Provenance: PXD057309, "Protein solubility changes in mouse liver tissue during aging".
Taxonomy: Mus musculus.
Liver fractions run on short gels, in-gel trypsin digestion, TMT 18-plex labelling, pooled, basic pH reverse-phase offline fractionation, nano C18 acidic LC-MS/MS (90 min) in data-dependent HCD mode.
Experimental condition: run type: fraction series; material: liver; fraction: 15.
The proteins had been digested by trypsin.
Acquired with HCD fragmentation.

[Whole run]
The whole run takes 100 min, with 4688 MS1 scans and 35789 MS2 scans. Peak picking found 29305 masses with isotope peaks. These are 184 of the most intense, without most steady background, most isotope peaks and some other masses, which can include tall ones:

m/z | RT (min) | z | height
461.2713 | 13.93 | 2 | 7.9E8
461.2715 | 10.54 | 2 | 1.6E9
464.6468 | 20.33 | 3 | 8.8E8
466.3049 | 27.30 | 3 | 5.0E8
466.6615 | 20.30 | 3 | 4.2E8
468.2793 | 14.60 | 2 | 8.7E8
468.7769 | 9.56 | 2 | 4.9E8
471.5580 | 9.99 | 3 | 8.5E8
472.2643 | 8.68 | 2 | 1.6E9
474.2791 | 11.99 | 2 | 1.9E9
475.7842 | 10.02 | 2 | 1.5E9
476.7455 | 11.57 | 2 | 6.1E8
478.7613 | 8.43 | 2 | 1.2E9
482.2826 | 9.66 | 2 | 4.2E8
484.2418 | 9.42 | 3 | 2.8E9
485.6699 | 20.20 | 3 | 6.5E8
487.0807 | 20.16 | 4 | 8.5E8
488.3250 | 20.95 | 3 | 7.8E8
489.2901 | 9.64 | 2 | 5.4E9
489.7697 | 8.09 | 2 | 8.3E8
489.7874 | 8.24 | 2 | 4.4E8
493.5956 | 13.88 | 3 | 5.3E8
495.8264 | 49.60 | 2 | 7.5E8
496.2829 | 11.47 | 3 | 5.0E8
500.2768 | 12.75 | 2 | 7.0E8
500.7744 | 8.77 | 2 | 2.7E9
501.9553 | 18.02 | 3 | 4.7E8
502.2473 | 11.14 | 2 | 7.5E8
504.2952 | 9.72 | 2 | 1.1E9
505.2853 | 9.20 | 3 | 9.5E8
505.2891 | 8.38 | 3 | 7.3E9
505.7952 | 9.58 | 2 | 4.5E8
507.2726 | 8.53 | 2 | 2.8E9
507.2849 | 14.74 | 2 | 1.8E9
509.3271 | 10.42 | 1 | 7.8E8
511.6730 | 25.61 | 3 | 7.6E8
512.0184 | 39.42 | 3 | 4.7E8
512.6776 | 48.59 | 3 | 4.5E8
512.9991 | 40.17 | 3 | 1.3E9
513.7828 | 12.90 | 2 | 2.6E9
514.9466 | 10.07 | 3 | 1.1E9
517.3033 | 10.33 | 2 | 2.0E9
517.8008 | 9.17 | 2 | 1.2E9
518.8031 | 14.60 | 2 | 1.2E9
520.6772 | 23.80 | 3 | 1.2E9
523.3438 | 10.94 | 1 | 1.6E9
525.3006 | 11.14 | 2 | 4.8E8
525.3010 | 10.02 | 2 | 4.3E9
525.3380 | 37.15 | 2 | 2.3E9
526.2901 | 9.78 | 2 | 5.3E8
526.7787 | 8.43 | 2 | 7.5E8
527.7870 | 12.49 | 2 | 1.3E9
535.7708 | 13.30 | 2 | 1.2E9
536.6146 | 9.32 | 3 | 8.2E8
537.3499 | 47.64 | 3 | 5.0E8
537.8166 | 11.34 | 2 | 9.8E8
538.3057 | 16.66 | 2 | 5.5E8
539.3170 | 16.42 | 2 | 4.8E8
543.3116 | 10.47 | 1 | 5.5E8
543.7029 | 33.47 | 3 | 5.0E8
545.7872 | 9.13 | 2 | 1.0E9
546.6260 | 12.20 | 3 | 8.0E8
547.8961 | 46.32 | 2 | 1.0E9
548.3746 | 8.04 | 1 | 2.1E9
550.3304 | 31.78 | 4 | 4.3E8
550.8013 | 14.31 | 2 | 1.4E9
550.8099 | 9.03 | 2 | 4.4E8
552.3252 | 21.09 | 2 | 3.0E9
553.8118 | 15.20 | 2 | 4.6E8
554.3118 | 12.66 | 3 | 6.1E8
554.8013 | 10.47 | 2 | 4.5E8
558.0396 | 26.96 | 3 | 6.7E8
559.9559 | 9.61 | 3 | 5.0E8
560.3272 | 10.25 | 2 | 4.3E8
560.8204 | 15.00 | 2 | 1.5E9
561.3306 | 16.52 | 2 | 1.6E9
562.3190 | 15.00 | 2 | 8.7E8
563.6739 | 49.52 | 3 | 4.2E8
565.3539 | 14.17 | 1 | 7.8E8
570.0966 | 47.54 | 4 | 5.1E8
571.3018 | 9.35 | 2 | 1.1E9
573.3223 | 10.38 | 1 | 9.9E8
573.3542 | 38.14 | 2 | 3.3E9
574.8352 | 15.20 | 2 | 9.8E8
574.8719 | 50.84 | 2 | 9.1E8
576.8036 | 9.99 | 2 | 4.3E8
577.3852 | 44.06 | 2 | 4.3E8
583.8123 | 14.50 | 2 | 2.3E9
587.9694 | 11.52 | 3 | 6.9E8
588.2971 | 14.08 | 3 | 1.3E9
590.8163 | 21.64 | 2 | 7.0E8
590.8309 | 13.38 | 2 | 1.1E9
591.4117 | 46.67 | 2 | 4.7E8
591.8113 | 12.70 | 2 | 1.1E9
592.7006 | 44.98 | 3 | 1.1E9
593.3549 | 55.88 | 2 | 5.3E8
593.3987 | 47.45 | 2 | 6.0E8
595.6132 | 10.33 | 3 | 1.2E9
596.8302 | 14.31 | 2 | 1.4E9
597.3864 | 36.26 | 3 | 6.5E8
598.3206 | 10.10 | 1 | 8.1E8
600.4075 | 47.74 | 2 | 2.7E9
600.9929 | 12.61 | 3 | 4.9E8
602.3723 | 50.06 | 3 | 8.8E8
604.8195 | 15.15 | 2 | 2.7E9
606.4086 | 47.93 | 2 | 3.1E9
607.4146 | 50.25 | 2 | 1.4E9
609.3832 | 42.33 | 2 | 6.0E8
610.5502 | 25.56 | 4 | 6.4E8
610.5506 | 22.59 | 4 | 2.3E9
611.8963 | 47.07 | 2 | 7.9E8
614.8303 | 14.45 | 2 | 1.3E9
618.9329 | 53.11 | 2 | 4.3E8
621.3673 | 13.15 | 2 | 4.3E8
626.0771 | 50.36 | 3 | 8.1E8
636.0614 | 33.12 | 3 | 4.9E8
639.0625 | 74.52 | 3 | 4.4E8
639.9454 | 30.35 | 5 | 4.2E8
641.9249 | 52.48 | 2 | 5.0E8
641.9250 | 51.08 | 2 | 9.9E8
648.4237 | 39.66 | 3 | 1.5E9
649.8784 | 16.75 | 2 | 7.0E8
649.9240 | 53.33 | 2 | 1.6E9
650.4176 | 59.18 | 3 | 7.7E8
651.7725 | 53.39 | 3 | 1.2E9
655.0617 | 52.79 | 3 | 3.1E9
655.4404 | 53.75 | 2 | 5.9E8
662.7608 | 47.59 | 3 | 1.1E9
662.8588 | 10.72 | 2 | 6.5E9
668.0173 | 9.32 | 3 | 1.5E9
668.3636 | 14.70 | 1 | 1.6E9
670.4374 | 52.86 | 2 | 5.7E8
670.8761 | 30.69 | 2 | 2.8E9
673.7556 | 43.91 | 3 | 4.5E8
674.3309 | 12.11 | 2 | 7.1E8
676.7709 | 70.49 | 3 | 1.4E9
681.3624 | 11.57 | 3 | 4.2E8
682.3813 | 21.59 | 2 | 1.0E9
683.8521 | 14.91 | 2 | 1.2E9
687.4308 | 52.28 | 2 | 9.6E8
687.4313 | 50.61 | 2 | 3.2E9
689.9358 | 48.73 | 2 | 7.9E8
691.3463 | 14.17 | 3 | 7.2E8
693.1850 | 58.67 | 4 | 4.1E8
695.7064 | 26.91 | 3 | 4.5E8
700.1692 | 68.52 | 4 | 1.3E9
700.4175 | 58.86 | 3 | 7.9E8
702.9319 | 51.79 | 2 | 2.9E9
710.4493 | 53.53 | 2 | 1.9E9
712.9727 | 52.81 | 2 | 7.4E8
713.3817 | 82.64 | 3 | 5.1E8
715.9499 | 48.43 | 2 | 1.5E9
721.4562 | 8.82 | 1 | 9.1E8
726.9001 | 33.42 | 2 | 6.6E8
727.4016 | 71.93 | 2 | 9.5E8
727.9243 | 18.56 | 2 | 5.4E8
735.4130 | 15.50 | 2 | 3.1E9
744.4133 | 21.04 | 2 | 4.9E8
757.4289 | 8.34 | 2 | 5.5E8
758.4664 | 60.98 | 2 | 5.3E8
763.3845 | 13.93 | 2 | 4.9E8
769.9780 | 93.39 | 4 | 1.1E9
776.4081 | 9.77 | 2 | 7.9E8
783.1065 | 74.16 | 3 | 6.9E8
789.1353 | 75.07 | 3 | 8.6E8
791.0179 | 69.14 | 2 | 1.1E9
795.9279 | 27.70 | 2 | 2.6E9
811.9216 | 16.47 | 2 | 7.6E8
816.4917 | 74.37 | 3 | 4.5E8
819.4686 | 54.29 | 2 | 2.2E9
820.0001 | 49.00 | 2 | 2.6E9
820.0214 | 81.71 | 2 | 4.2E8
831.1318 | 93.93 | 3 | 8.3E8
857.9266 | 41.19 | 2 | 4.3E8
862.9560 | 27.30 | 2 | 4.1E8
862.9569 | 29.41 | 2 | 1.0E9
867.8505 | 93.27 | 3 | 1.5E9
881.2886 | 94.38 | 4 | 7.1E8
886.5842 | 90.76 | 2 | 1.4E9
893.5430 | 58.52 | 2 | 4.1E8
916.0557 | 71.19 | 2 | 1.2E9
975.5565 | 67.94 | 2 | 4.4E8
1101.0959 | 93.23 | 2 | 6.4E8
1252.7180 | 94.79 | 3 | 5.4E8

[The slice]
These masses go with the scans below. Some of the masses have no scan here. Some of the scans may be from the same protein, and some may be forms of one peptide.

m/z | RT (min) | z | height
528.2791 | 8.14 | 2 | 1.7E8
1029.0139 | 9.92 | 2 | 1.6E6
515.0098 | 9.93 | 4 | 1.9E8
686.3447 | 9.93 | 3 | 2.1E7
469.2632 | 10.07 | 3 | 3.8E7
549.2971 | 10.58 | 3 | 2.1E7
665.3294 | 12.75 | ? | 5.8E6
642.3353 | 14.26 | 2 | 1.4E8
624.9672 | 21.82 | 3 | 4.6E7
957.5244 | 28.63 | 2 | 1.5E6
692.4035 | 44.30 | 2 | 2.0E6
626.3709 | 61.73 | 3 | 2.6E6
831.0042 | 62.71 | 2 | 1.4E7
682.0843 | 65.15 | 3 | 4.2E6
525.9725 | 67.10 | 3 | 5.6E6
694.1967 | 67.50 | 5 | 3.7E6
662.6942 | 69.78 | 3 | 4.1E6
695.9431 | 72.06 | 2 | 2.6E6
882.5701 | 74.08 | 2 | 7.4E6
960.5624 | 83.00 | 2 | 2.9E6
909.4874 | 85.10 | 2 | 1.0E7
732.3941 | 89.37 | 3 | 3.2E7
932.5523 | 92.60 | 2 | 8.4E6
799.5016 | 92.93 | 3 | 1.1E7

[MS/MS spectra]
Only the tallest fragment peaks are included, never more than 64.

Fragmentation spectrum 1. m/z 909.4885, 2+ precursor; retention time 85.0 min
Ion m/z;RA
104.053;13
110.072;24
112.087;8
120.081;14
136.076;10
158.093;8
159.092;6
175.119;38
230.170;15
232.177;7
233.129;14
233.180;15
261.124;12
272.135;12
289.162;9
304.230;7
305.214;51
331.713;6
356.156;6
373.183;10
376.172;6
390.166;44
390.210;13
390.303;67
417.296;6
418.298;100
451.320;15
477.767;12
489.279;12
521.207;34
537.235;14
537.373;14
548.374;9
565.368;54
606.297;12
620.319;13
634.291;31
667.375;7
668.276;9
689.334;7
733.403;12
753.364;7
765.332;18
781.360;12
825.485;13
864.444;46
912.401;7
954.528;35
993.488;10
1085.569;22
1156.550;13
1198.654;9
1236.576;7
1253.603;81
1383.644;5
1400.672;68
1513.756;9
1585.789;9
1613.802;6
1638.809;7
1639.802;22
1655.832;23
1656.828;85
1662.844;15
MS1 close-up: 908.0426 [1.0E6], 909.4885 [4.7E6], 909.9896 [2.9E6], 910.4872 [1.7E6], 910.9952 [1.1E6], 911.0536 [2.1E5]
Peak labels:
ion	m/z
y1	175.119
y2	289.162
y3	390.210
y4	489.279
y5	620.319
y6	733.403
y7	864.444
y8	993.488
y9	1156.550
y10	1253.603
y11	1400.672
b1	418.298
b2	565.368
b4	825.485
b5	954.528
b6	1085.569
b7	1198.654
y1-NH3	158.093
y2-NH3	272.135
y3-NH3	373.183
y10-NH3	1236.576
y11-NH3	1383.644
a1	390.303
a2	537.373
internal PY-CO	233.129
internal PY	261.124
internal MLM	376.172
internal PYE	390.166
internal PYEM	521.207
internal FPYE	537.235
internal PYEML	634.291
internal PYEMLM	765.332
immonium M	104.053
immonium R-NH3	112.087
immonium F	120.081
immonium Y	136.076
whole tag	305.214
Suggested sequence: [TMTpro]-IFPYEMLMVTNR [secure]

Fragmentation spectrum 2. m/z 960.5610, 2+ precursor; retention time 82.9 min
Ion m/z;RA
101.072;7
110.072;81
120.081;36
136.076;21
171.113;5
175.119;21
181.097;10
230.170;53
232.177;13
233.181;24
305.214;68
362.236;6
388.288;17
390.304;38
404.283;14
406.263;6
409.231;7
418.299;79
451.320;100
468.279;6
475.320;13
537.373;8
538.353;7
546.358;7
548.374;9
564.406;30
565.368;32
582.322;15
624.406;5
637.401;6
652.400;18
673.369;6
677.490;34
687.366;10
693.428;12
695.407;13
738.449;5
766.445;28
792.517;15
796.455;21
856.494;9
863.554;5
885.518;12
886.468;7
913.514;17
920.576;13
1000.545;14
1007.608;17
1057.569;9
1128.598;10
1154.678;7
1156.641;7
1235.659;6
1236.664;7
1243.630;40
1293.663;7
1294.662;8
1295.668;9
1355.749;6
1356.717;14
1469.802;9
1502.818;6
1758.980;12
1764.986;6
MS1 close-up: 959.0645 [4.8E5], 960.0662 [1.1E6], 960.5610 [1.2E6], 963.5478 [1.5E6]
Peak labels:
ion	m/z
y1	451.320
y2	564.406
y3	677.490
y4	792.517
y5	863.554
y6	920.576
y7	1007.608
y8	1154.678
y10	1355.749
y11	1502.818
b1	418.299
b2	565.368
b3	652.400
b4	766.445
b5	913.514
b6	1000.545
b7	1057.569
b8	1128.598
b9	1243.630
b10	1356.717
b11	1469.802
a1	390.304
a2	537.373
a3	624.406
a4	738.449
a5	885.518
immonium F	120.081
whole tag	305.214
Suggested sequence: [TMTpro]-LFSNFSGADLLK[TMTpro] [secure]

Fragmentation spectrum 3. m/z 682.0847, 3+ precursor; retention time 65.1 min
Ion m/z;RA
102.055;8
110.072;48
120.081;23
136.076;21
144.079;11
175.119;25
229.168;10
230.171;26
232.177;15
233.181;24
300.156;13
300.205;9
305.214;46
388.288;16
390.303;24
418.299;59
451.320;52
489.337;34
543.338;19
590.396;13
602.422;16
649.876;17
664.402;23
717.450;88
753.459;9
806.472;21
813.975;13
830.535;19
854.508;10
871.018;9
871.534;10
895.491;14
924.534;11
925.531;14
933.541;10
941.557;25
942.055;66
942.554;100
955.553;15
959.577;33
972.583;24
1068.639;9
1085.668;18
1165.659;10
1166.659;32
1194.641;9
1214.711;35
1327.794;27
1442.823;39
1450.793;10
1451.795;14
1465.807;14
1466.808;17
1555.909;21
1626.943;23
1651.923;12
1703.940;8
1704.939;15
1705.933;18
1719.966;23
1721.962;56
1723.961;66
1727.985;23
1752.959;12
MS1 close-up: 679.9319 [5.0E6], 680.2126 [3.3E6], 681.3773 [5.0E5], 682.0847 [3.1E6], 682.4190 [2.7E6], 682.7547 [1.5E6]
Peak labels:
ion	m/z
y1	451.320
y4	871.534
y5	972.583
y6	1085.668
y6^2	543.338
y7	1214.711
y8	1327.794
y8^2	664.402
y9	1442.823
y10	1555.909
y11	1626.943
y11^2	813.975
b1	418.299
b2	489.337
b3	602.422
b4	717.450
b5	830.535
b6	959.577
y2-NH3	590.396
y3-NH3	753.459
y4-NH3	854.508
y5-NH3	955.553
y6-NH3	1068.639
a1	390.303
internal ALD	300.156
immonium E	102.055
immonium Y	136.076
whole tag	305.214
Suggested sequence: [TMTpro]-LALDIEITTYRK[TMTpro] [secure]

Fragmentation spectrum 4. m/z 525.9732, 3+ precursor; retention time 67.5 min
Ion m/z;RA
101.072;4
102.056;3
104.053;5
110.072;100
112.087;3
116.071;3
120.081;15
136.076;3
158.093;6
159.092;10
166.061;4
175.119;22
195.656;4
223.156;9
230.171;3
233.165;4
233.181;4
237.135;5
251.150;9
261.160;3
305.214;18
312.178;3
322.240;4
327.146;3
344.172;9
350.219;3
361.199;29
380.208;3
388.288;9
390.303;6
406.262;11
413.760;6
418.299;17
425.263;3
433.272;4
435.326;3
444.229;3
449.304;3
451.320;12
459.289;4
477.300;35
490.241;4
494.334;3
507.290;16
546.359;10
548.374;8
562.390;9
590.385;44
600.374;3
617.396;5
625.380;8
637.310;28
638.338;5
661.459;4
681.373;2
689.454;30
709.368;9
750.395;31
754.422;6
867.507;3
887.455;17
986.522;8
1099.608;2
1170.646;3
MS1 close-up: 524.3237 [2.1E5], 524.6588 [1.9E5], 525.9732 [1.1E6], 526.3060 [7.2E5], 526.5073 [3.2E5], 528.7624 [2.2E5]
Peak labels:
ion	m/z
y1	175.119
y2	361.199
y3	490.241
y4	637.310
y5	750.395
y6	887.455
y6^2	444.229
y7	986.522
y8	1099.608
y9	1170.646
b1	406.262
b2	477.300
b3	590.385
b4	689.454
b5^2	413.760
y1-NH3	158.093
y2-NH3	344.172
b2-H2O	459.289
a2	449.304
a3	562.390
a4	661.459
internal HL-CO	223.156
internal LF-CO	233.165
internal VH	237.135
internal HL	251.150
internal LF	261.160
internal IVH	350.219
immonium E	102.056
immonium H	110.072
immonium R-NH3	112.087
immonium F	120.081
immonium W	159.092
whole tag	305.214
Suggested sequence: [TMTpro]-TAIVHLFEWR [secure]
Likely interfering peptide: [TMTpro]-WM[Oxidation]ALESILHR (3+, m/z 525.96): y2 312.178, y3 425.263, y5 625.380, b3 709.368, y6 754.422, y7 867.507

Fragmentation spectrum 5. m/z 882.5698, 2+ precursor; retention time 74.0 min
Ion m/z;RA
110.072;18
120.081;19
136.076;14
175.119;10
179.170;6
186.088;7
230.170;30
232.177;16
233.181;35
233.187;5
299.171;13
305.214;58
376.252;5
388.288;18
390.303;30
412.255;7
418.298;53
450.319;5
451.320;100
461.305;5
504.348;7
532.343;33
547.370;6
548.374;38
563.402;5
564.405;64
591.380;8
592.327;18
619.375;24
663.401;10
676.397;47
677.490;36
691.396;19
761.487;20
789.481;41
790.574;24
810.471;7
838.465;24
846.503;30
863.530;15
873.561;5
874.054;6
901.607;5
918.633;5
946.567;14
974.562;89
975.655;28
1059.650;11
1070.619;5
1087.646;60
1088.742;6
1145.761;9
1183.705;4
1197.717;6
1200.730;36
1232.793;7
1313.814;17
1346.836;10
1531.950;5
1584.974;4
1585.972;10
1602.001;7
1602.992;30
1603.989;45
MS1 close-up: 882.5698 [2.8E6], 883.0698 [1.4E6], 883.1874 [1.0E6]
Peak labels:
ion	m/z
y1	451.320
y2	564.405
y3	677.490
y4	790.574
y5	918.633
y6	975.655
y7	1088.742
y8	1145.761
y9	1232.793
y10	1346.836
b1	418.298
b2	532.343
b3	619.375
b4	676.397
b5	789.481
b6	846.503
b7	974.562
b8	1087.646
b9	1200.730
b10	1313.814
y5-NH3	901.607
b8-NH3	1070.619
b9-NH3	1183.705
a1	390.303
a2	504.348
a3	591.380
a5	761.487
a7	946.567
a8	1059.650
prec-H2O^2	873.561
prec-NH3^2	874.054
internal GQ	186.088
internal LGQ	299.171
internal LGQL	412.255
whole tag	305.214
Suggested sequence: [TMTpro]-LNSGLGQLILK[TMTpro] [secure]
Likely interfering peptide: [TMTpro]-GTEVFPM[Oxidation]LGSVLK[TMTpro]DPK[TMTpro] (3+, m/z 882.85): y2 548.374, b3 592.327, y3 663.401, b4 691.396, b5 838.465

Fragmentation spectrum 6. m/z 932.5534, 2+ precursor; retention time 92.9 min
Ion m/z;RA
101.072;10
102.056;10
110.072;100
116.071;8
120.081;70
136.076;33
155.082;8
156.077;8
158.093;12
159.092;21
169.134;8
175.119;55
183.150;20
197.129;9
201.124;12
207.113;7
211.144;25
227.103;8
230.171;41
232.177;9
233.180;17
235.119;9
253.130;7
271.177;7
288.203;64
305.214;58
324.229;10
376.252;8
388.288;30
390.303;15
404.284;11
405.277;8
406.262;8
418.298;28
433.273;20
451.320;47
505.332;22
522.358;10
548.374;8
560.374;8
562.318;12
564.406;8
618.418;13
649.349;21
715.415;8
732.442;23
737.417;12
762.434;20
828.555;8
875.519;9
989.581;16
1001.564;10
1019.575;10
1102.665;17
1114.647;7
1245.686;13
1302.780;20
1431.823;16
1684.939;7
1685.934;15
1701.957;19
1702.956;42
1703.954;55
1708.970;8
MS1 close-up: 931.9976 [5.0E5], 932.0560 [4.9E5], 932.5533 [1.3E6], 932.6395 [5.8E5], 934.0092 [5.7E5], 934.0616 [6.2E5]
Peak labels:
ion	m/z
y1	175.119
y6	732.442
y9	989.581
y10	1102.665
y12	1302.780
y13	1431.823
b1	433.273
b2	562.318
b3	649.349
b4	762.434
b5	875.519
b7	1019.575
y1-NH3	158.093
y6-NH3	715.415
b7-H2O	1001.564
b8-H2O	1114.647
a1	405.277
internal IPL	324.229
immonium Q	101.072
immonium E	102.056
immonium F	120.081
whole tag	305.214
Suggested sequence: [TMTpro]-QESILGSIPLLSFR [secure]

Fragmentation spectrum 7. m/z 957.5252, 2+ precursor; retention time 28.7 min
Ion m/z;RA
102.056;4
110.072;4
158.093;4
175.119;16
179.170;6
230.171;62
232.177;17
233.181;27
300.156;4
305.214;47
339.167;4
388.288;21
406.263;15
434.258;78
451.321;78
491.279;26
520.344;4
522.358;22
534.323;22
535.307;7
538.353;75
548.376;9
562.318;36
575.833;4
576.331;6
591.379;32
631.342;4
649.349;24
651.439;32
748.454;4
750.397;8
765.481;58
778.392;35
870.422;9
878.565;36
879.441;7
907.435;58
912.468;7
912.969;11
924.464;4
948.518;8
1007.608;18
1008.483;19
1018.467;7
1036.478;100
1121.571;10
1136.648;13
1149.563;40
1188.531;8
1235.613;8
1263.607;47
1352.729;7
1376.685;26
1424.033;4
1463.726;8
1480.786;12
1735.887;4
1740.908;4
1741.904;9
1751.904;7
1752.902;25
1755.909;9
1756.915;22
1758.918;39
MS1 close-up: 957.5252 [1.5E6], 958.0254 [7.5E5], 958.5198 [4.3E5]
Peak labels:
ion	m/z
y1	451.321
y2	538.353
y3	651.439
y4	765.481
y5	878.565
y6	1007.608
y7	1136.648
y9	1352.729
y11	1480.786
b1	434.258
b2	491.279
b3	562.318
b4	649.349
b5	778.392
b6	907.435
b7	1036.478
b8	1149.563
b9	1263.607
b10	1376.685
b11	1463.726
y2-H2O	520.344
y4-NH3	748.454
b4-H2O	631.342
b7-H2O	1018.467
a1	406.263
a3	534.323
a5	750.397
a6	879.441
a7	1008.483
a8	1121.571
a9	1235.613
prec-H2O^2	948.518
immonium E	102.056
whole tag	305.214
Suggested sequence: [TMTpro]-EGASEEEINLSK[TMTpro] [secure]

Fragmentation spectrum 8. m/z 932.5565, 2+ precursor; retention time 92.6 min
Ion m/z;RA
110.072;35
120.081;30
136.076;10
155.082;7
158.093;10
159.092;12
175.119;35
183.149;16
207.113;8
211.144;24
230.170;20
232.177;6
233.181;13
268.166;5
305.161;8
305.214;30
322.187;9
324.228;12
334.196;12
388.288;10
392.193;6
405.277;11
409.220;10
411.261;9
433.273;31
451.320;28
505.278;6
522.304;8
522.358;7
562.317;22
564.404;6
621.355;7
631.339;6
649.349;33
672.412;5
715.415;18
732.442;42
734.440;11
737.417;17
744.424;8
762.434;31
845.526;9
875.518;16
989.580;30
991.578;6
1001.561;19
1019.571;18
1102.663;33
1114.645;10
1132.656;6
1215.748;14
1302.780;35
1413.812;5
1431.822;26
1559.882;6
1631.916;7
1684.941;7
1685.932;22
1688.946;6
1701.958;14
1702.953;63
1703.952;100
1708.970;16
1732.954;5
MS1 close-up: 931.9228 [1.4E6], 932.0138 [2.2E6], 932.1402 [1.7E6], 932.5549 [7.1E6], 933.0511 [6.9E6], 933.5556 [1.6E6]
Same precursor as scan 6 and at about the same time. The peaks in common include that scan's b5, b7, y1, y6, y9, y10, y12 and y13.
Peak labels:
ion	m/z
y1	175.119
y2	322.187
y3	409.220
y4	522.304
y6	732.442
y7	845.526
y9	989.580
y10	1102.663
y11	1215.748
y12	1302.780
y13	1431.822
b1	433.273
b2	562.317
b3	649.349
b4	762.434
b5	875.518
b7	1019.571
b8	1132.656
y1-NH3	158.093
y2-NH3	305.161
y3-NH3	392.193
y4-NH3	505.278
y6-NH3	715.415
y13-H2O	1413.812
b3-H2O	631.339
b4-H2O	744.424
b7-H2O	1001.561
b8-H2O	1114.645
a1	405.277
a3	621.355
a4	734.440
a7	991.578
internal IP-CO	183.149
internal IP	211.144
internal IPL	324.228
internal SIPL	411.261
immonium F	120.081
whole tag	305.214
Suggested sequence: [TMTpro]-QESILGSIPLLSFR [probable]

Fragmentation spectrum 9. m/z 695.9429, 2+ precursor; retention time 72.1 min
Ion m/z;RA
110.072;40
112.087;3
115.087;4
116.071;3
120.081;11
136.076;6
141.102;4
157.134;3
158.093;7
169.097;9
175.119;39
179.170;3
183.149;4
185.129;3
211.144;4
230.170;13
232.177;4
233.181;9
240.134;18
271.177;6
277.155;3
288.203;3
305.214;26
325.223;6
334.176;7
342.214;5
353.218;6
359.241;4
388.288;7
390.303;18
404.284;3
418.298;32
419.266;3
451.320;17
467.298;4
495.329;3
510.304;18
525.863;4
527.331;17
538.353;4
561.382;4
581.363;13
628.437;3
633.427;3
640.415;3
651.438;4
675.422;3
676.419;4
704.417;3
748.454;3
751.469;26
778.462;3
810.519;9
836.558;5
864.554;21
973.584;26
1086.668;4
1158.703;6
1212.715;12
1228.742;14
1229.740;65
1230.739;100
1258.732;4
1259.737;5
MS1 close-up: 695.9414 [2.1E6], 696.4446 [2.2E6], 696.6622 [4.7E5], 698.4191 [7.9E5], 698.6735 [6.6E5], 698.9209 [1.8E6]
Peak labels:
ion	m/z
y1	175.119
y2	288.203
y3	359.241
y5	527.331
y6	640.415
y8	810.519
y9	973.584
b1	418.298
b2	581.363
b4	751.469
b5	864.554
y1-NH3	158.093
y2-NH3	271.177
y3-NH3	342.214
y5-NH3	510.304
a1	390.303
a5	836.558
internal PAA	240.134
internal YLG	334.176
internal LPAA	353.218
immonium R-NH3	112.087
immonium Y	136.076
whole tag	305.214
Suggested sequence: [TMTpro]-IYLGLPAALR [uncertain] or [TMTpro]-LYLGLPAALR [uncertain]
I/L variants: identical fragment masses.

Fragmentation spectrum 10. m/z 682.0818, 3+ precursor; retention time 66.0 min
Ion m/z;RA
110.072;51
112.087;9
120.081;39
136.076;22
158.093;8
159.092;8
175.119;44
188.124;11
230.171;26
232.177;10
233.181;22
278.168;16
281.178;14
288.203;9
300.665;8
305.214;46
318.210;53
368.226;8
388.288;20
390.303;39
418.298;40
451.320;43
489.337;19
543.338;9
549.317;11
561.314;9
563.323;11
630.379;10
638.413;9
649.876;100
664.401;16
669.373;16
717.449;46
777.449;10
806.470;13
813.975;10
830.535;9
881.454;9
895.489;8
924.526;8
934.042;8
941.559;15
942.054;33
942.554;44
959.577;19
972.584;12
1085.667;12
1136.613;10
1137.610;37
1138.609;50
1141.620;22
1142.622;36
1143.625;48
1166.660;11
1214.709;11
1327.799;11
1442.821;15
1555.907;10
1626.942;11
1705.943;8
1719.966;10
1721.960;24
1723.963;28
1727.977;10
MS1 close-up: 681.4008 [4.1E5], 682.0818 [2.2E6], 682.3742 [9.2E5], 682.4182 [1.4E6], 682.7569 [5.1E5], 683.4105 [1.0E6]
The same precursor as scan 3. The peaks in common include that scan's y6^2, y7, y8, y8^2, y9, y10, y11 and y11^2.
Peak labels:
ion	m/z
y1	451.320
y5	972.584
y6	1085.667
y6^2	543.338
y7	1214.709
y8	1327.799
y8^2	664.401
y9	1442.821
y10	1555.907
y11	1626.942
y11^2	813.975
b1	418.298
b2	489.337
b4	717.449
b5	830.535
b6	959.577
b6-H2O	941.559
a1	390.303
immonium R-NH3	112.087
immonium Y	136.076
whole tag	305.214
Suggested sequence: [TMTpro]-LALDIEITTYRK[TMTpro] [secure]

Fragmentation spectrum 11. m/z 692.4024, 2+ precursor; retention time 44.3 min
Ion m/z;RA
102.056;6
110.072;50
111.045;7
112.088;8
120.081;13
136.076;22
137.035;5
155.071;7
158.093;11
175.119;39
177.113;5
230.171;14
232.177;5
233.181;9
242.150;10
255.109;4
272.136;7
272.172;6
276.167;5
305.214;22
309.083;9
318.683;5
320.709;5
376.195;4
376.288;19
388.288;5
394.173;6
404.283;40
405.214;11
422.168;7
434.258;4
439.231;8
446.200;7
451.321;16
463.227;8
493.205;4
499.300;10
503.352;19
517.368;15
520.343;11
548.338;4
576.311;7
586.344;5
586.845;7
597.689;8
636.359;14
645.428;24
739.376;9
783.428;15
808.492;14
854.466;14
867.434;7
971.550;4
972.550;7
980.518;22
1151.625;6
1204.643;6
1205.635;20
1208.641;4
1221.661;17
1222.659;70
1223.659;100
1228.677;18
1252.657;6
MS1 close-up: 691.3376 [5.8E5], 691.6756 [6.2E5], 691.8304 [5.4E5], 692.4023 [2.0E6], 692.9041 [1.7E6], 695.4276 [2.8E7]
Peak labels:
ion	m/z
y1	175.119
y3	376.195
y4	463.227
y5	576.311
y6	739.376
y7	867.434
y8	980.518
b1	404.283
b2	517.368
b3	645.428
b4	808.492
y1-NH3	158.093
y2-NH3	272.136
y4-NH3	446.200
a1	376.288
internal IQY	405.214
immonium R-NH3	112.088
immonium Y	136.076
whole tag	305.214
Suggested sequence: [TMTpro]-VIQYLSSNR [secure]

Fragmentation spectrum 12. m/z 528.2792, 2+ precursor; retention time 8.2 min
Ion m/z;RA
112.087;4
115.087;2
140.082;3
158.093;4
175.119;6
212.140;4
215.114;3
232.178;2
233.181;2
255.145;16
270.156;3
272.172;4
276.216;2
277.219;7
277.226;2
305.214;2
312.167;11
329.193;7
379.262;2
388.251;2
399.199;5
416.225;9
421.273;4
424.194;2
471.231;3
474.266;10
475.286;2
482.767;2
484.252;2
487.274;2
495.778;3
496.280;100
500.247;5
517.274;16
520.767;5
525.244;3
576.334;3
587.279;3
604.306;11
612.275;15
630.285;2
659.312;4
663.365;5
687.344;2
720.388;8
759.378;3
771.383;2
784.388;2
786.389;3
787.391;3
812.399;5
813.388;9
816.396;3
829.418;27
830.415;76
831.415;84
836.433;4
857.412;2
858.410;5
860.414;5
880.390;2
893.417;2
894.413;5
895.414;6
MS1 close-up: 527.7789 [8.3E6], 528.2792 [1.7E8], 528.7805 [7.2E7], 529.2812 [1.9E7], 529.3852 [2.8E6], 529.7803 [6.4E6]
Peak labels:
ion	m/z
y1	175.119
y2	272.172
y3	329.193
y4	416.225
y5	517.274
y6	604.306
b5	784.388
y1-NH3	158.093
y2-NH3	255.145
y3-NH3	312.167
y4-NH3	399.199
y5-NH3	500.247
y6-NH3	587.279
b2-CH4SO	475.286
b3-CH4SO	576.334
b4-CH4SO	663.365
b5-CH4SO	720.388
prec-CH4SO^2	496.280
immonium R-NH3	112.087
whole tag	305.214
Suggested sequence: [TMTpro]-M[Oxidation]STSGPR [secure]

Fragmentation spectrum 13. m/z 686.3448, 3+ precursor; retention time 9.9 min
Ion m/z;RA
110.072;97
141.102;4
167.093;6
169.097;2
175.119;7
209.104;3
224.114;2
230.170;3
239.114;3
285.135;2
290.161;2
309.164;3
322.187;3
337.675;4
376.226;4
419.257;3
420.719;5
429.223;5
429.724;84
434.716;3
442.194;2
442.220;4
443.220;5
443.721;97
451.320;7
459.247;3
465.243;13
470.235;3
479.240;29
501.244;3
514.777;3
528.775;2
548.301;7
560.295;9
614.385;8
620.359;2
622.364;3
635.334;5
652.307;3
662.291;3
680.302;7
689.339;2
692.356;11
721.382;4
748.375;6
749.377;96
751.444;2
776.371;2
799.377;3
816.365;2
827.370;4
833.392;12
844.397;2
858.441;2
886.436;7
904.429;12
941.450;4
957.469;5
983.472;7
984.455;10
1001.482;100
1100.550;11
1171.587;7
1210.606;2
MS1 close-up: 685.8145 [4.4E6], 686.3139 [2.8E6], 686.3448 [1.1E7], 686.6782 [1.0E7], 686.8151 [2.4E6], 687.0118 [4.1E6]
Peak labels:
ion	m/z
y1	175.119
y2	322.187
y3	459.247
y4	560.295
y5	689.339
y6	776.371
y7	833.392
y8	904.429
y9	1001.482
y9^2	501.244
y10	1100.550
y11	1171.587
b1	419.257
b2	548.301
b3	635.334
b4	692.356
b5	749.377
b6	886.436
b6^2	443.721
b7	957.469
b7^2	479.240
b8^2	528.775
y3-NH3	442.220
y7-NH3	816.365
y9-H2O	983.472
y9-NH3	984.455
b6-H2O^2	434.716
b7-H2O^2	470.235
a5	721.382
a6	858.441
internal PA-CO	141.102
internal PA	169.097
internal HA	209.104
internal TH	239.114
internal HF	285.135
internal PAGSE	442.194
immonium H	110.072
Suggested sequence: [TMTpro]-NESGGHAVPAGSETHFR [secure]

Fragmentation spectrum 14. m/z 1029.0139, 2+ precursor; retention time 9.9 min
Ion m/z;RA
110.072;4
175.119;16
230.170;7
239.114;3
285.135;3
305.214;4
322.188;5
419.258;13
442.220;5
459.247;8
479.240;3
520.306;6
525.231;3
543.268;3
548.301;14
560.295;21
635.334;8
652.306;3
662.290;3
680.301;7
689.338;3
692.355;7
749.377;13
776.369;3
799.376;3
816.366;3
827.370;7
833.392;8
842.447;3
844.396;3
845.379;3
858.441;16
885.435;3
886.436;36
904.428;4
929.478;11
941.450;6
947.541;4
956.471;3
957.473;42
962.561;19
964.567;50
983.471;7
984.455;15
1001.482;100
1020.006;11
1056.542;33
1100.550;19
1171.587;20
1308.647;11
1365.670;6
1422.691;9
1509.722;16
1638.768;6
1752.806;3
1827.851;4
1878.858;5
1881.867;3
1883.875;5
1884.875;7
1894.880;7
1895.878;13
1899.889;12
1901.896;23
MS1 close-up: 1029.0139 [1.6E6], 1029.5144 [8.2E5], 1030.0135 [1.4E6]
The same neutral mass as scan 13, in a different charge state and at about the same time. The peaks in common include that scan's y4, y5, y6, y7, y8, y9, y10 and y11.
Peak labels:
ion	m/z
y1	175.119
y2	322.188
y3	459.247
y4	560.295
y5	689.338
y6	776.369
y7	833.392
y8	904.428
y9	1001.482
y10	1100.550
y11	1171.587
y12	1308.647
y13	1365.670
y14	1422.691
y15	1509.722
y16	1638.768
b1	419.258
b2	548.301
b3	635.334
b4	692.355
b5	749.377
b6	886.436
b7	957.473
b8	1056.542
y3-NH3	442.220
y4-NH3	543.268
y7-NH3	816.366
y9-H2O	983.471
y9-NH3	984.455
a2	520.306
a6	858.441
a7	929.478
prec-H2O^2	1020.006
internal TH	239.114
internal HF	285.135
immonium H	110.072
whole tag	305.214
Suggested sequence: [TMTpro]-NESGGHAVPAGSETHFR [secure]

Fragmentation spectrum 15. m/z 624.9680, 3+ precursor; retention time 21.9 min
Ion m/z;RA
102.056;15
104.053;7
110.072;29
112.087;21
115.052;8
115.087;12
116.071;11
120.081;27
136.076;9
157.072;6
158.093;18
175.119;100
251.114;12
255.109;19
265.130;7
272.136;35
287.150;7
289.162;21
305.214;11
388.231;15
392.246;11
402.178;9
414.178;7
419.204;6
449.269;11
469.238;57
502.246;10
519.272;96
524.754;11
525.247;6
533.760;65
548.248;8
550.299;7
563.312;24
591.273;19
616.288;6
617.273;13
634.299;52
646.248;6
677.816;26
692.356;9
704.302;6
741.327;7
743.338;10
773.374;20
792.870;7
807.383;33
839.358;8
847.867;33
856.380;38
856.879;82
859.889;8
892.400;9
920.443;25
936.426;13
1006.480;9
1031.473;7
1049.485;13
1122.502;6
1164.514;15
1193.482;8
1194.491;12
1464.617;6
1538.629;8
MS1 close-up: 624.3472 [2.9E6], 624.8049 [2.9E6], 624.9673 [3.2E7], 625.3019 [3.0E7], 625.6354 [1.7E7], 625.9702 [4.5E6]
Peak labels:
ion	m/z
y1	175.119
y2	289.162
y3	388.231
y4	519.272
y5	634.299
y7^2	469.238
y8^2	533.760
y9^2	591.273
y12^2	741.327
b1	392.246
b2	449.269
b3	563.312
b4	692.356
b5	807.383
b6	936.426
b9^2	677.816
b10^2	743.338
b11^2	792.870
y1-NH3	158.093
y2-NH3	272.136
y4-NH3	502.246
y5-H2O	616.288
y5-NH3	617.273
y6-NH3	773.374
y7-NH3	920.443
y8-NH3	1049.485
y8-H2O^2	524.754
y8-NH3^2	525.247
y9-NH3	1164.514
y11-NH3^2	704.302
y12-NH3	1464.617
internal FRD	419.204
internal DEFR	548.248
immonium E	102.056
immonium M	104.053
immonium R-NH3	112.087
immonium F	120.081
whole tag	305.214
Suggested sequence: [TMTpro]-SGNEDEFRDMVNR [secure]

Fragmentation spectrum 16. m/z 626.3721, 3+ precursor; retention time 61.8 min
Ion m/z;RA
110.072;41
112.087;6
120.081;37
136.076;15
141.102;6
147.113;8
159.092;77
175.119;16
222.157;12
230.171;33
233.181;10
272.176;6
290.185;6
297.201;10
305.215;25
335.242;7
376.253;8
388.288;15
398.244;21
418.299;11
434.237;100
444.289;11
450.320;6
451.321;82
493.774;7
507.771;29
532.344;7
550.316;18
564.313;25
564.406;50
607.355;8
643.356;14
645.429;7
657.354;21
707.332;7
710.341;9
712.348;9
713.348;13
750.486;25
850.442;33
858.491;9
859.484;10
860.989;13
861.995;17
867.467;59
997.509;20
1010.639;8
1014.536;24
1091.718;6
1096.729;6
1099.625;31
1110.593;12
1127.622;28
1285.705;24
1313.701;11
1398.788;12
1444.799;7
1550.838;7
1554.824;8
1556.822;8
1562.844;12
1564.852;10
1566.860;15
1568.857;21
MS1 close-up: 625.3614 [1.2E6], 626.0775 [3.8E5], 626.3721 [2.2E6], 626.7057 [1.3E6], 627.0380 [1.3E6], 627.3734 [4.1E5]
Peak labels:
ion	m/z
y1	451.321
y2	564.406
y3	750.486
y5	1010.639
b4	867.467
b4^2	434.237
b5	1014.536
b5^2	507.771
b6	1127.622
b6^2	564.313
b7	1313.701
b7^2	657.354
y8-H2O	1398.788
b2-NH3	607.355
b4-NH3	850.442
b5-NH3	997.509
b6-NH3	1110.593
a6	1099.625
a7	1285.705
immonium R-NH3	112.087
immonium F	120.081
immonium Y	136.076
immonium W	159.092
whole tag	305.215
Suggested sequence: [TMTpro]-RYQDFLWLK[TMTpro] [secure]

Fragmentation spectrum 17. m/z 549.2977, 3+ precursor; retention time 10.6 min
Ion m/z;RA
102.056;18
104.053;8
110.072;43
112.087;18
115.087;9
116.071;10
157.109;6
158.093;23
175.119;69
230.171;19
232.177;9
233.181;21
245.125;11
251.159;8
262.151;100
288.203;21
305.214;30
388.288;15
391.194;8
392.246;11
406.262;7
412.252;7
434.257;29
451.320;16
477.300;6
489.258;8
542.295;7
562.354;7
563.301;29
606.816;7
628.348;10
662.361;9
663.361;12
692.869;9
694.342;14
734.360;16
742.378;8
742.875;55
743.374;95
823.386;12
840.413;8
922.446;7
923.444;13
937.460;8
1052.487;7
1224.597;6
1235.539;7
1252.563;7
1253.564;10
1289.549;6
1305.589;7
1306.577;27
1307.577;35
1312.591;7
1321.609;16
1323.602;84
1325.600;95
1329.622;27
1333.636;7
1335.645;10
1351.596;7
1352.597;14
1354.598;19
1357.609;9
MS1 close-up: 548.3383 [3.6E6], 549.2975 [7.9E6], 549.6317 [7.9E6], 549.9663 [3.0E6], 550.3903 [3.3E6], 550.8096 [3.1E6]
Peak labels:
ion	m/z
y1	175.119
y2	262.151
y3	391.194
y4^2	412.252
y6^2	542.295
y7^2	606.816
b1	434.257
b2	563.301
b3	694.342
b4	823.386
b5^2	628.348
b6^2	692.869
y1-H2O	157.109
y1-NH3	158.093
y2-NH3	245.125
a1	406.262
immonium E	102.056
immonium M	104.053
immonium R-NH3	112.087
whole tag	305.214
Suggested sequence: [TMTpro]-EEMEK[TMTpro]ESR [secure]

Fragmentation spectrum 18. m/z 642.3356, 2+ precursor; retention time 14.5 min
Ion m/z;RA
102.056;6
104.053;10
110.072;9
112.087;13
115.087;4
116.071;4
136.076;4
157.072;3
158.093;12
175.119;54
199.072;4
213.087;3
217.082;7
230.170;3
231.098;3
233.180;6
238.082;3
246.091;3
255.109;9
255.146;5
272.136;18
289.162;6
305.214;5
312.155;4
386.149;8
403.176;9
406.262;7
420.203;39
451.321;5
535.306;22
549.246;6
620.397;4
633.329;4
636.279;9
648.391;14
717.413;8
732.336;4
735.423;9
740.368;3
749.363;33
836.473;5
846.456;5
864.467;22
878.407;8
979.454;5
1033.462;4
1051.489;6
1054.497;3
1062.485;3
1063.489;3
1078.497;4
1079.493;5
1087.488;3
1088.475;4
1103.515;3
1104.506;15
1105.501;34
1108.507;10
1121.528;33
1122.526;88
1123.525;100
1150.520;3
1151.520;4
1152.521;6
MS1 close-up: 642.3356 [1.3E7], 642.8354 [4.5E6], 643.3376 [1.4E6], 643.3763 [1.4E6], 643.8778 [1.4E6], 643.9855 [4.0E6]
Peak labels:
ion	m/z
y1	175.119
y2	289.162
y3	420.203
y4	549.246
y5	636.279
y6	749.363
y7	878.407
b1	406.262
b2	535.306
b3	648.391
b4	735.423
b5	864.467
y1-NH3	158.093
y2-NH3	272.136
y3-NH3	403.176
y6-NH3	732.336
b4-H2O	717.413
b5-H2O	846.456
a3	620.397
a5	836.473
prec-H2O^2	633.329
immonium E	102.056
immonium M	104.053
immonium R-NH3	112.087
whole tag	305.214
Suggested sequence: [TMTpro]-TEISEMNR [secure]

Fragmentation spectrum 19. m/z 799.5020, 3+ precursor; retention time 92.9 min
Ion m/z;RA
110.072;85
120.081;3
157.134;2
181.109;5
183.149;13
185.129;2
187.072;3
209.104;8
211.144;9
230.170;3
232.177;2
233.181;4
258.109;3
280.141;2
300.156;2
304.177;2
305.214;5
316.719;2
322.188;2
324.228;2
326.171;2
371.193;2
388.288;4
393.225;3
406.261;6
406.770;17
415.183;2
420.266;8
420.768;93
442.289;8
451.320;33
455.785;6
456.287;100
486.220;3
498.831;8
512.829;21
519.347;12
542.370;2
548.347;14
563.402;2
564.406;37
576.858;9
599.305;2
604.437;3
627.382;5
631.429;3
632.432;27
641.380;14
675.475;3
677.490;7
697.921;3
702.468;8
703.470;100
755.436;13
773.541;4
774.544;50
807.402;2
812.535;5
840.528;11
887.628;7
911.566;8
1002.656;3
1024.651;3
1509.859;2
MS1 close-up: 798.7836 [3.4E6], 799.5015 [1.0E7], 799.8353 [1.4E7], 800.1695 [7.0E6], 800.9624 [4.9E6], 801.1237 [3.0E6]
Peak labels:
ion	m/z
y1	451.320
y2	564.406
y3	677.490
y4	774.544
y5	887.628
y6	1002.656
b1	406.261
b2	519.347
b3	632.432
b4	703.470
b5	840.528
b5^2	420.768
b6	911.566
b6^2	456.287
b7	1024.651
b7^2	512.829
b8^2	548.347
b9^2	576.858
b10^2	641.380
b11^2	697.921
b12	1509.859
b12^2	755.436
a3	604.437
a4	675.475
a5	812.535
internal LA-CO	157.134
internal AH-CO	181.109
internal LP-CO	183.149
internal LA	185.129
internal GE	187.072
internal AH	209.104
internal LP	211.144
internal AGE	258.109
internal AHA	280.141
internal GEL	300.156
internal LAH	322.188
internal LPI	324.228
internal DLP	326.171
internal IAGE	371.193
internal LAHA	393.225
internal GELD	415.183
immonium H	110.072
whole tag	305.214
Suggested sequence: [TMTpro]-TLLAHAIAGELDLPILK[TMTpro] [secure]

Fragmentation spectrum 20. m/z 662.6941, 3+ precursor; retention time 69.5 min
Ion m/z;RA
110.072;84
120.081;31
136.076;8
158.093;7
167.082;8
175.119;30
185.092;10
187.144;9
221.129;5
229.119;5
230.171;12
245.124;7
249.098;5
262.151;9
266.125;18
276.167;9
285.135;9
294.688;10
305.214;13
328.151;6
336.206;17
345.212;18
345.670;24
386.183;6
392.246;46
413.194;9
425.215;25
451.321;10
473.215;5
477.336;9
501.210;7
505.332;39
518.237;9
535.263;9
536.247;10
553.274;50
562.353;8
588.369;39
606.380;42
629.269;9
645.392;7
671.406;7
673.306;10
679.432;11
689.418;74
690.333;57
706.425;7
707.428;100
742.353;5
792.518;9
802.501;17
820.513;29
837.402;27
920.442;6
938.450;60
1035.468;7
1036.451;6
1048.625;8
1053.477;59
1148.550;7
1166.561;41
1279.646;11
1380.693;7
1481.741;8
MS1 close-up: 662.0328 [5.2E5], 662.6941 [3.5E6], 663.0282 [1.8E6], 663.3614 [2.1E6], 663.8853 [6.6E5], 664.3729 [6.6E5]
Peak labels:
ion	m/z
y1	175.119
y2	262.151
y3	425.215
y4	553.274
y5	690.333
y5^2	345.670
y6	837.402
y7	938.450
y8	1053.477
y9	1166.561
y10	1279.646
y11	1380.693
y12	1481.741
b1	392.246
b2	505.332
b3	606.380
b4	707.428
b5	820.513
b7	1048.625
y1-NH3	158.093
y2-NH3	245.124
y4-H2O	535.263
y4-NH3	536.247
y5-NH3	673.306
y7-H2O	920.442
y8-H2O	1035.468
y8-NH3	1036.451
y8-H2O^2	518.237
y9-H2O	1148.550
b3-H2O	588.369
b4-H2O	689.418
b5-H2O	802.501
a2	477.336
a4	679.432
a5	792.518
internal ID	229.119
internal HQ	266.125
internal FH	285.135
internal TFH	386.183
internal FHQ	413.194
internal DTFH	501.210
immonium H	110.072
immonium F	120.081
immonium Y	136.076
whole tag	305.214
Suggested sequence: [TMTpro]-SITTIIDTFHQYSR [secure]

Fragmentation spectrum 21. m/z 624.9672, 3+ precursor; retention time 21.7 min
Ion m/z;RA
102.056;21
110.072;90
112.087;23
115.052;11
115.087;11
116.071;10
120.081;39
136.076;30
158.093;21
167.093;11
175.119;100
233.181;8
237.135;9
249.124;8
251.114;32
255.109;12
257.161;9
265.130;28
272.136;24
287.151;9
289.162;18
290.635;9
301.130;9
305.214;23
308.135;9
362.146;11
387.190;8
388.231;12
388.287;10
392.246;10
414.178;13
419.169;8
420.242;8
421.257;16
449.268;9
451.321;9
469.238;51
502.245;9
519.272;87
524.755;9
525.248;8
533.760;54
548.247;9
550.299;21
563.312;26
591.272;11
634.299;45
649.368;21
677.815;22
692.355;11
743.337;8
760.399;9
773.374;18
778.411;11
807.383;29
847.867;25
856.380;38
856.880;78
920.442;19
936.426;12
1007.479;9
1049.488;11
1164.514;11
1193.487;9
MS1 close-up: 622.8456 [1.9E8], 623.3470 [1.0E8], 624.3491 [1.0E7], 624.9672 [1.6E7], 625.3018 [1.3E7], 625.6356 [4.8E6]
Same precursor as scan 15 and at about the same time. Recurring here: scan 15's y1, y2, y3, y4, y5, y7^2, y8^2 and y9^2.
Peak labels:
ion	m/z
y1	175.119
y2	289.162
y3	388.231
y4	519.272
y5	634.299
y7^2	469.238
y8^2	533.760
y9^2	591.272
b1	392.246
b2	449.268
b3	563.312
b4	692.355
b5	807.383
b6	936.426
b9^2	677.815
b10^2	743.337
y1-NH3	158.093
y2-NH3	272.136
y4-NH3	502.245
y6-NH3	773.374
y6-NH3^2	387.190
y7-NH3	920.442
y8-NH3	1049.488
y8-H2O^2	524.755
y8-NH3^2	525.248
y9-NH3	1164.514
internal DEFR	548.247
immonium E	102.056
immonium R-NH3	112.087
immonium F	120.081
whole tag	305.214
Suggested sequence: [TMTpro]-SGNEDEFRDMVNR [secure]

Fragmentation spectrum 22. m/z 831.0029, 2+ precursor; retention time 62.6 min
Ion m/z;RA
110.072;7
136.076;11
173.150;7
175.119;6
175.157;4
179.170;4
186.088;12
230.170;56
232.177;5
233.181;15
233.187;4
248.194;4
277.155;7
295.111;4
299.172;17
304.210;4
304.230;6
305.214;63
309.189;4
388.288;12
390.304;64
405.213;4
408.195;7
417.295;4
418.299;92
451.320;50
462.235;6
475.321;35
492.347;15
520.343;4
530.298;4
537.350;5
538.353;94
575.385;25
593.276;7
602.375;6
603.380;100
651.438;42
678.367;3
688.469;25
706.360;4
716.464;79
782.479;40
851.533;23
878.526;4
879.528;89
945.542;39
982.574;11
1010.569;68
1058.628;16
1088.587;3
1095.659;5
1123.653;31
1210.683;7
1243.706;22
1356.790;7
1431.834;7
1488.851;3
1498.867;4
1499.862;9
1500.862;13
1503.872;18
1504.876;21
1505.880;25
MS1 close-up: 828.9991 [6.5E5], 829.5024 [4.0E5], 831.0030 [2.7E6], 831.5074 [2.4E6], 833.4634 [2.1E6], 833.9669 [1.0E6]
Peak labels:
ion	m/z
y1	451.320
y2	538.353
y3	651.438
y4	782.479
y5	945.542
y6	1058.628
y8	1243.706
b1	418.299
b2	475.321
b3	603.380
b4	716.464
b5	879.528
b6	1010.569
b7	1123.653
b8	1210.683
y2-H2O	520.343
a1	390.304
a3	575.385
a4	688.469
a5	851.533
a6	982.574
a7	1095.659
internal GQ	186.088
internal LY	277.155
internal YM	295.111
internal GQL	299.172
internal QLY	405.213
internal LYM	408.195
internal GQLY	462.235
immonium Y	136.076
whole tag	305.214
Suggested sequence: [TMTpro]-IGQLYMISK[TMTpro] [secure]

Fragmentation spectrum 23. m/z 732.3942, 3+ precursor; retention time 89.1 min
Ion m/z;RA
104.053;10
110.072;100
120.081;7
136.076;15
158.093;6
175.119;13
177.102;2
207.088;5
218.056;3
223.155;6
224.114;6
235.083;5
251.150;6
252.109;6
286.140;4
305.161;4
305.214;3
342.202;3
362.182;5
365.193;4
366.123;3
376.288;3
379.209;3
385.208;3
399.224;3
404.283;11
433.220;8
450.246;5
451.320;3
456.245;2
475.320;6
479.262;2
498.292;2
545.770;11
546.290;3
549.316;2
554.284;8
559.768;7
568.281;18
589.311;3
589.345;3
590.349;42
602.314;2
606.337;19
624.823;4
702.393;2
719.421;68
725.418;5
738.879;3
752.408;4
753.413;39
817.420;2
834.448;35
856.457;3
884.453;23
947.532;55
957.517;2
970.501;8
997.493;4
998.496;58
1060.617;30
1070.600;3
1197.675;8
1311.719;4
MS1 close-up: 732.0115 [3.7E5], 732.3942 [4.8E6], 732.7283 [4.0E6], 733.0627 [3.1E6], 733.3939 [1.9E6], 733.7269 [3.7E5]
Peak labels:
ion	m/z
y1	175.119
y3	379.209
y4	450.246
y5	549.316
y6	606.337
y7	719.421
y8	834.448
y9	947.532
y10	1060.617
y11	1197.675
y12	1311.719
b1	404.283
b2	475.320
b3	590.349
b4	753.413
b5	884.453
b6	998.496
b7^2	568.281
b8^2	624.823
b10^2	738.879
y1-NH3	158.093
y2-NH3	305.161
y3-NH3	362.182
y4-NH3	433.220
y6-NH3	589.311
y7-NH3	702.393
y8-NH3	817.420
b7-NH3^2	559.768
a1	376.288
a4	725.418
a5	856.457
a6	970.501
internal HL-CO	223.155
internal NH-CO	224.114
internal HL	251.150
internal NH	252.109
internal DIG	286.140
internal LID	342.202
internal NHL	365.193
internal DIGV	385.208
internal IDIG	399.224
internal HLID	479.262
immonium M	104.053
immonium H	110.072
immonium F	120.081
immonium Y	136.076
whole tag	305.214
Suggested sequence: [TMTpro]-VADYMNHLIDIGVAGFR [secure]

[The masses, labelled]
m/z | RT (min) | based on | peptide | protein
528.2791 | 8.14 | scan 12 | [TMTpro]-M[Oxidation]STSGPR | Krt8 (or a close relative)
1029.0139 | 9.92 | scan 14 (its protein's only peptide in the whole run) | [TMTpro]-NESGGHAVPAGSETHFR | Bola1 (rests on one peptide)
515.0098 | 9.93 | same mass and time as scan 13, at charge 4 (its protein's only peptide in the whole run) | [TMTpro]-NESGGHAVPAGSETHFR | Bola1 (rests on one peptide)
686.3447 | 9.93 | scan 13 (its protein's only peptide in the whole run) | [TMTpro]-NESGGHAVPAGSETHFR | Bola1 (rests on one peptide)
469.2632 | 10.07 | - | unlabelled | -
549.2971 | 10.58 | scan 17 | [TMTpro]-EEMEK[TMTpro]ESR | Ablim1
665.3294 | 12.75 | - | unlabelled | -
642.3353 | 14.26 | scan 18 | [TMTpro]-TEISEMNR | Krt8 (or a close relative)
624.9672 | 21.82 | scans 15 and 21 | [TMTpro]-SGNEDEFRDMVNR | Amy1
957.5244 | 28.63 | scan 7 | [TMTpro]-EGASEEEINLSK[TMTpro] | Ces1f (or a close relative)
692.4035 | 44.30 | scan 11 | [TMTpro]-VIQYLSSNR | Nvl
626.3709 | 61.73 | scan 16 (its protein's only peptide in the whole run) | [TMTpro]-RYQDFLWLK[TMTpro] | Snx7 (rests on one peptide)
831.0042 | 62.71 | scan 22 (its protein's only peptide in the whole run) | [TMTpro]-IGQLYMISK[TMTpro] | Pitpnc1 (rests on one peptide)
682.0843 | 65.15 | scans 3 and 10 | [TMTpro]-LALDIEITTYRK[TMTpro] | Krt8 (or a close relative)
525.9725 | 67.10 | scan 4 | [TMTpro]-TAIVHLFEWR | Amy1 (or a close relative)
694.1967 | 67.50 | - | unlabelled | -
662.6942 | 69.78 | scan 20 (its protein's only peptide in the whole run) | [TMTpro]-SITTIIDTFHQYSR | S100a9 (rests on one peptide)
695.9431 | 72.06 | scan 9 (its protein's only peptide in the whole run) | [TMTpro]-IYLGLPAALR (I or L uncertain) | Slco1a4 (or a close relative) (rests on one peptide)
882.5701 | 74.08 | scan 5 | [TMTpro]-LNSGLGQLILK[TMTpro] | Ablim1
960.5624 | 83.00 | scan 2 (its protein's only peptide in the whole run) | [TMTpro]-LFSNFSGADLLK[TMTpro] | Ubp1 (rests on one peptide)
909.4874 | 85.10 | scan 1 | [TMTpro]-IFPYEMLMVTNR | Ablim1
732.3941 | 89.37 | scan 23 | [TMTpro]-VADYMNHLIDIGVAGFR | Amy1 (or a close relative)
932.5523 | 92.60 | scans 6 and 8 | [TMTpro]-QESILGSIPLLSFR | Plekha6
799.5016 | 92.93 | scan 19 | [TMTpro]-TLLAHAIAGELDLPILK[TMTpro] | Nvl

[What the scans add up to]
- Scans 1, 5 and 17: 3 peptides of Actin-binding LIM protein 1 (Ablim1, Q8K4G5). These scans cover residues 694-712 and 798-809 of its 861 residues.
- Scans 3, 10, 12 and 18: 3 peptides of Keratin, type II cytoskeletal 8 (Krt8, P11679). These scans cover residues 12-18, 311-318 and 388-399 of its 490 residues.
- Scans 4, 15, 21 and 23: 3 peptides of Alpha-amylase 1 (Amy1, P00687). These scans cover residues 26-35, 88-100 and 194-210 of its 511 residues. 2 of the peptides could also come from a close relative.
- Scans 11 and 19: 2 peptides of Nuclear valosin-containing protein-like (Nvl, Q9DBY8). These scans cover residues 17-25 and 311-327 of its 855 residues.